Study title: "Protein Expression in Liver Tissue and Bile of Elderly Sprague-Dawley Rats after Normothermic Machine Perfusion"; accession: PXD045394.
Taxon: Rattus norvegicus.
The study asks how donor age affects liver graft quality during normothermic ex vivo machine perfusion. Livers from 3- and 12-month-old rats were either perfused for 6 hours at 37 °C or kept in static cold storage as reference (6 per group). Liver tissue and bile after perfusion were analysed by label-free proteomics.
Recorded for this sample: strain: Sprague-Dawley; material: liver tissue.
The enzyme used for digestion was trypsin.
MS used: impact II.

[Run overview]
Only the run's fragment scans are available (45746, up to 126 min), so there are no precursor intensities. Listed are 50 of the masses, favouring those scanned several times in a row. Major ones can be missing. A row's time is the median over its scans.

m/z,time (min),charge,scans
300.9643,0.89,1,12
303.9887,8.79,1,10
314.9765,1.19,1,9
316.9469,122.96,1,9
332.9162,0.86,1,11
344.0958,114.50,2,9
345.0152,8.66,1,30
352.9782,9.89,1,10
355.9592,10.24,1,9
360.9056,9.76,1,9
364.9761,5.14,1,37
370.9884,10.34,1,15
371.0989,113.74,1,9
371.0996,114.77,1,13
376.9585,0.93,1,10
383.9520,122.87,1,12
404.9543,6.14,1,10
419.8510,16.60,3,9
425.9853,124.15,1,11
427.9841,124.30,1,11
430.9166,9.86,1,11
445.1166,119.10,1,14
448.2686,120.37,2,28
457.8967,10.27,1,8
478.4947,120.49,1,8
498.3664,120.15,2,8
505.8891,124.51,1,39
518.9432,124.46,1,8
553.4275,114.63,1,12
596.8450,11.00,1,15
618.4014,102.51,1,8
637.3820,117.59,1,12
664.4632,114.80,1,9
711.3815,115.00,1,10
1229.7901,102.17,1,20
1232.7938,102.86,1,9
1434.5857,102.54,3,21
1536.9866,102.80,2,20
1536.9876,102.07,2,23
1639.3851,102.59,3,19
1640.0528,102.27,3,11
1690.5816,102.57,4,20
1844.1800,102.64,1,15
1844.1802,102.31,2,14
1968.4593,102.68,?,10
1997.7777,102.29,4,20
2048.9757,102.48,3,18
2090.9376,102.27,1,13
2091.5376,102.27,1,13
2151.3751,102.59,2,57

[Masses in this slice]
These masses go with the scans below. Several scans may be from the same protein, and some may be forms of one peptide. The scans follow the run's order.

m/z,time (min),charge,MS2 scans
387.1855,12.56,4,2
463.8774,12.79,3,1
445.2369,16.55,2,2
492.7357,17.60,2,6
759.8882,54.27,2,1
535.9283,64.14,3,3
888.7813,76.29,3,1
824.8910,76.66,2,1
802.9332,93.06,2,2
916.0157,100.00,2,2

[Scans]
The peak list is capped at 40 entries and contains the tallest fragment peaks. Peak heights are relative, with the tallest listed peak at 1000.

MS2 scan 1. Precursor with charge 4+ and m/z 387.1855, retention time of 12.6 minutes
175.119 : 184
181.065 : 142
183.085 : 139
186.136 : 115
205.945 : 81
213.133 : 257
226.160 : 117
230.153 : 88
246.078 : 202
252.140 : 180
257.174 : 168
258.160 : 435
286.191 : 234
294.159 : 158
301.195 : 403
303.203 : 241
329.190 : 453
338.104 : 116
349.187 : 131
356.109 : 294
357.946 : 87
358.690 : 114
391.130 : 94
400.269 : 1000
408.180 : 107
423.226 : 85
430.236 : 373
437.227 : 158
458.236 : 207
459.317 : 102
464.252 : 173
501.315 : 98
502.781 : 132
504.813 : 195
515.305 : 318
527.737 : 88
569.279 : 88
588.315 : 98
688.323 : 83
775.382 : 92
Peak labels:
175.12,y1
258.16,b2
286.19,y2-NH3
301.20,a3
329.19,b3
349.19,y6-H2O^2
400.27,y3
458.24,b4
569.28,b5-H2O
Assignment: RTAEEEDEADPKR
Confidence: 90%
Protein: Parathymosin (Ptms, P04550)

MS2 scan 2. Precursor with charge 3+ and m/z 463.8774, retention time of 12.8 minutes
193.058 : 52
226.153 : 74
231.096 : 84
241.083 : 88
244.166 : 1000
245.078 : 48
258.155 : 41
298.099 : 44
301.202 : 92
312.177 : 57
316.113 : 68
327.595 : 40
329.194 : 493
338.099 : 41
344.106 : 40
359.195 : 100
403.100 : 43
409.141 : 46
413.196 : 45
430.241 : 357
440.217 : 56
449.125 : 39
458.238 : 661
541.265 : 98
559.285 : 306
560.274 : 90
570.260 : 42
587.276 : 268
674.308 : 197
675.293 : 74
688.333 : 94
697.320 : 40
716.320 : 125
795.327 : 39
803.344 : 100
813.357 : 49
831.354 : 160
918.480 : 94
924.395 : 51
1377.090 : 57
Against scan 1, this peptide measures about 156.10 Da lighter. The peaks in common include scan 1's b2, b3 and b4. Moved by the same mass: that scan's y3 to 244.17 (y2 here).
Peak labels:
244.17,y2
245.08,internal ED
258.16,b2
301.20,a3
316.11,internal DEA
329.19,b3
359.20,y3
413.20,y4-NH3
430.24,a4
440.22,b4-H2O
458.24,b4
541.27,y5-H2O
559.29,a5
570.26,b5-NH3
587.28,b5
674.31,y6
688.33,a6
716.32,b6
803.34,y7
831.35,b7
Assignment: RTAEEEDEADPK
Confidence: 90%
Protein: Parathymosin (Ptms, P04550)

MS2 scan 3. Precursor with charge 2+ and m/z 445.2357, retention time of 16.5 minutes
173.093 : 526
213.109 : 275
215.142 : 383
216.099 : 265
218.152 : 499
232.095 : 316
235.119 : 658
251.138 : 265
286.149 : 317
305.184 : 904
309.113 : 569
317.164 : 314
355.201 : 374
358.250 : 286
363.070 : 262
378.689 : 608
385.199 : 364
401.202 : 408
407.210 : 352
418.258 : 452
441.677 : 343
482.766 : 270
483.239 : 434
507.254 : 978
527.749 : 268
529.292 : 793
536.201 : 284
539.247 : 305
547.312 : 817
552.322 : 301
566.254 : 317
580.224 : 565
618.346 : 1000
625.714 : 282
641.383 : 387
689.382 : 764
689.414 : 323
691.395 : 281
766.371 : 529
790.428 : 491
Peak labels:
173.09,a2
218.15,y2
305.18,y3
401.20,internal AELS
418.26,y4
529.29,y5-H2O
547.31,y5
618.35,y6
689.38,y7
Assignment: EAAAELSAK
Confidence: 99%
Protein: Parathymosin (Ptms, P04550)

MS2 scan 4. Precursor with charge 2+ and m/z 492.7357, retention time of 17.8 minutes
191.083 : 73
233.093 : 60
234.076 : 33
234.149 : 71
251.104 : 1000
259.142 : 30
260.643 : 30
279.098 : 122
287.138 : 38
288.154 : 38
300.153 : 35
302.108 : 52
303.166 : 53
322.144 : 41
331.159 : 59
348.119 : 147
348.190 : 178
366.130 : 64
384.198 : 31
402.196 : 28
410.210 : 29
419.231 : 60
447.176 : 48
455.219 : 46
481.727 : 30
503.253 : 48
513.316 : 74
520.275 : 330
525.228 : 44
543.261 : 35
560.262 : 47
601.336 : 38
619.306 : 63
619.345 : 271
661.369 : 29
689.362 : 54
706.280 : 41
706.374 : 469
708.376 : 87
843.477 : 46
Peak labels:
234.15,y2
251.10,a2
260.64,y5^2
279.10,b2
287.14,internal TAN
331.16,y3-NH3
348.12,b3-H2O
348.19,y3
366.13,b3
402.20,y4-NH3
419.23,y4
503.25,y5-NH3
520.28,y5
601.34,y6-H2O
619.35,y6
689.36,y7-NH3
706.37,y7
Assignment: DYSVTANSK
Confidence: 99%
Protein: L-lactate dehydrogenase A chain (Ldha, P04642) (or a close relative)

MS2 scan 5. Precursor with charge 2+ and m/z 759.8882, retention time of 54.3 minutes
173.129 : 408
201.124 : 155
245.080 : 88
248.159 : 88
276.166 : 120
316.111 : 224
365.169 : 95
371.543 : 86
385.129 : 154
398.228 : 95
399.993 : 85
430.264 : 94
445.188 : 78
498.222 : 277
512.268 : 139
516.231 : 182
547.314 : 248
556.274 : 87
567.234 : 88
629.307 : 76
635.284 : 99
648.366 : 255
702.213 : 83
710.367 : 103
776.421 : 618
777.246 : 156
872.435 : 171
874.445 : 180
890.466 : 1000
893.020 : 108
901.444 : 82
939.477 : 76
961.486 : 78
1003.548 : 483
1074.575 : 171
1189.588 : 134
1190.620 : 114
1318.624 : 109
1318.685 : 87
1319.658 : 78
Peak labels:
173.13,a2
201.12,b2
276.17,y2
316.11,internal EDA
445.19,b4
498.22,b5-H2O
516.23,b5
547.31,y5
629.31,b6
648.37,y6
776.42,y7
890.47,y8
1003.55,y9
1074.58,y10
1318.69,y12
Assignment: SLEDALNQTATVTR
Confidence: 99%
Protein: MICOS complex subunit Mic60 (Immt, Q3KR86)

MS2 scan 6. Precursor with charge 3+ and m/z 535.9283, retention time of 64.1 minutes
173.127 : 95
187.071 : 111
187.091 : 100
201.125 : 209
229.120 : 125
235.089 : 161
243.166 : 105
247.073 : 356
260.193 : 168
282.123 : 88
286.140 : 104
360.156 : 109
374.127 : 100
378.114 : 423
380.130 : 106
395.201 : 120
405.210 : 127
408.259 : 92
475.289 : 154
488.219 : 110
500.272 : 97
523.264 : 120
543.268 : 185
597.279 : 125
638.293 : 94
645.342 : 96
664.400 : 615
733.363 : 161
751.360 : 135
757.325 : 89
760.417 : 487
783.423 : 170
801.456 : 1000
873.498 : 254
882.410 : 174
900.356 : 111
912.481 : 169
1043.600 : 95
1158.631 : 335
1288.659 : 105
Peak labels:
187.07,b2
243.17,y2-NH3
260.19,y2
360.16,internal MDL
378.11,internal MMD
395.20,internal HGSL
405.21,internal GSLF
664.40,y6
801.46,y7
912.48,y8-NH3
1288.66,y11
Assignment: GEMMDLQHGSLFLK
Confidence: 90%
Protein: L-lactate dehydrogenase A chain (Ldha, P04642)

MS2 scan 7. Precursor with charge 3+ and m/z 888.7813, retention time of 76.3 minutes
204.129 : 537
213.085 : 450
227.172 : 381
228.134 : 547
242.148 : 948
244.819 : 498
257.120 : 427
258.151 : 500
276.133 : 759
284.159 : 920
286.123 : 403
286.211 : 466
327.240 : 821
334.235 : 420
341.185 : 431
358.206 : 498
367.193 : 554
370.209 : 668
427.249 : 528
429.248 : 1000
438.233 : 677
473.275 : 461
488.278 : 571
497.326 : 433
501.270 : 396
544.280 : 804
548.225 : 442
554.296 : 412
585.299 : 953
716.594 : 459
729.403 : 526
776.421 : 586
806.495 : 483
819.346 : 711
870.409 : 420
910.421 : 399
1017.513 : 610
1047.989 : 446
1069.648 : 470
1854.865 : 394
Peak labels:
242.15,b3
367.19,y3
438.23,y4
Assignment: LGALSGAGALSLATYGAHGAQFPDAYGK
Confidence: 60%
Protein: Transmembrane protein 256 (RGD1563438_predicted, A6HFU5), if the peptide is right

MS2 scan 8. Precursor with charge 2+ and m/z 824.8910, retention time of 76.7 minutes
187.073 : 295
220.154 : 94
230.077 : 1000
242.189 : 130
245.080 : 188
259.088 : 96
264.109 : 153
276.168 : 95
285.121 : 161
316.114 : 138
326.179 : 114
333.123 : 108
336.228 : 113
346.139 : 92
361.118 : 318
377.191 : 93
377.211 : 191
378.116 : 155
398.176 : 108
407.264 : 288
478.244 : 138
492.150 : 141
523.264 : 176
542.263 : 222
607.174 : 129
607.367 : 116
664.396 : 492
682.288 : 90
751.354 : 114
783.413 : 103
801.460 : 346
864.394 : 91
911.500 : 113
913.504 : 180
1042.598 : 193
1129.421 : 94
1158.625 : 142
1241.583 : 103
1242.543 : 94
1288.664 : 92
Relative to scan 6, this peptide measures about 43.00 Da heavier. The peaks in common include scan 6's y6, y7 and y11. Moved by the same mass: that scan's b2 to 230.08.
Peak labels:
230.08,b2
333.12,a3
361.12,b3
378.12,internal MMD
407.26,y3
492.15,b4
607.17,b5
607.37,y5
664.40,y6
801.46,y7
911.50,y8-H2O
1042.60,y9
1129.42,b10
1242.54,b11
1288.66,y11
Assignment: [Carbamyl]-GEMMDLQHGSLFLK
Confidence: 90%
Protein: L-lactate dehydrogenase A chain (Ldha, P04642)

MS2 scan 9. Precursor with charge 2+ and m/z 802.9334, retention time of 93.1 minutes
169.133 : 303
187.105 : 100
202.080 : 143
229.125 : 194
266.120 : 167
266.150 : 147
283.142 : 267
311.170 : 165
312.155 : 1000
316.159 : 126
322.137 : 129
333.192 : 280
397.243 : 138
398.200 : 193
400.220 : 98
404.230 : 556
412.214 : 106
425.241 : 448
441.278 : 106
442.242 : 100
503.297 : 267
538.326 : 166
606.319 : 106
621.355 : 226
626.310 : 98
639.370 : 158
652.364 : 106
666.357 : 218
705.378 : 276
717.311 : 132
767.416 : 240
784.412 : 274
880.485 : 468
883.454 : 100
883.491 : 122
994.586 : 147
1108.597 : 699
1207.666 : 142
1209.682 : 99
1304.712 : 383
Peak labels:
187.11,b2
202.08,internal SN
283.14,b3-H2O
311.17,internal NPV
312.16,internal PVD
316.16,y2-NH3
333.19,y2
398.20,b4
404.23,y3
503.30,y4
639.37,internal PVDILT
666.36,y5
767.42,y6
880.49,y7
1108.60,y9
1207.67,y10
1304.71,y11
Assignment: VSNPVDILTYVAWK
Confidence: 99%
Protein: L-lactate dehydrogenase A chain (Ldha, P04642)

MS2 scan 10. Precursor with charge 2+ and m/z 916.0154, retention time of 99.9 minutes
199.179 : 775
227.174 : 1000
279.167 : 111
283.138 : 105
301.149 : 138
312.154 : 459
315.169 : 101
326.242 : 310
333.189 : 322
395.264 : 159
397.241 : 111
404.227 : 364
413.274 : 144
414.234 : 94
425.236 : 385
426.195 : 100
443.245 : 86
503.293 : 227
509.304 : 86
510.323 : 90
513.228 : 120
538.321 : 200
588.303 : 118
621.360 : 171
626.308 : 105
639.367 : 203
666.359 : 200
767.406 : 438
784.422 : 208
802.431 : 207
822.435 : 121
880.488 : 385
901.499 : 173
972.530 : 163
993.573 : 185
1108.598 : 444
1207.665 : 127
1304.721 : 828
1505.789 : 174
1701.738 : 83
Compared with scan 9, the neutral mass is about 226.16 Da heavier. Recurring here: scan 9's y3, y4, y5, y6, y7, y9, y10 and y11. Shifted by that mass: scan 9's b2 to 413.27 (b4 here).
Peak labels:
199.18,a2
227.17,b2
283.14,internal VSN-H2O
301.15,internal VSN
312.15,internal PVD
326.24,b3
333.19,y2
395.26,b4-H2O
404.23,y3
413.27,b4
414.23,internal IVSN
425.24,internal PVDI
426.20,internal NPVD
443.25,internal DILT
503.29,y4
509.30,b5-H2O
538.32,internal PVDIL
639.37,internal PVDILT
666.36,y5
767.41,y6
880.49,y7
993.57,y8
1108.60,y9
1207.67,y10
1304.72,y11
1505.79,y13
Assignment: LIVSNPVDILTYVAWK
Confidence: 80%
Alternative assignments: IIVSNPVDILTYVAWK, 20%
Mass alone cannot separate the I and L versions.
Protein: L-lactate dehydrogenase A chain (Ldha, P04642)

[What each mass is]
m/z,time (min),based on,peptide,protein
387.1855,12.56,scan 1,RTAEEEDEADPKR,Ptms
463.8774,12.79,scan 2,RTAEEEDEADPK,Ptms
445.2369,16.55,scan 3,EAAAELSAK,Ptms
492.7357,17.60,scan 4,DYSVTANSK,Ldha (or a close relative)
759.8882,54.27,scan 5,SLEDALNQTATVTR,Immt
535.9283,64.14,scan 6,GEMMDLQHGSLFLK,Ldha
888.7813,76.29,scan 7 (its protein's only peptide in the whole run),LGALSGAGALSLATYGAHGAQFPDAYGK (uncertain),"Transmembrane protein 256 (A6HFU5), if the peptide is right (rests on one peptide)"
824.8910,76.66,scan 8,[Carbamyl]-GEMMDLQHGSLFLK,Ldha
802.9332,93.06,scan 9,VSNPVDILTYVAWK,Ldha
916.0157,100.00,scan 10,LIVSNPVDILTYVAWK (I or L uncertain),Ldha

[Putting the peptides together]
- Scans 1, 2 and 3: 3 peptides of Parathymosin (Ptms, P04550). These scans cover residues 7-15 and 81-93 of its 102 residues.
- Scans 4, 6, 8, 9 and 10: 4 peptides of L-lactate dehydrogenase A chain (Ldha, P04642). These scans cover residues 60-73, 82-90 and 134-149 of its 332 residues. 1 of the peptides could also come from a close relative.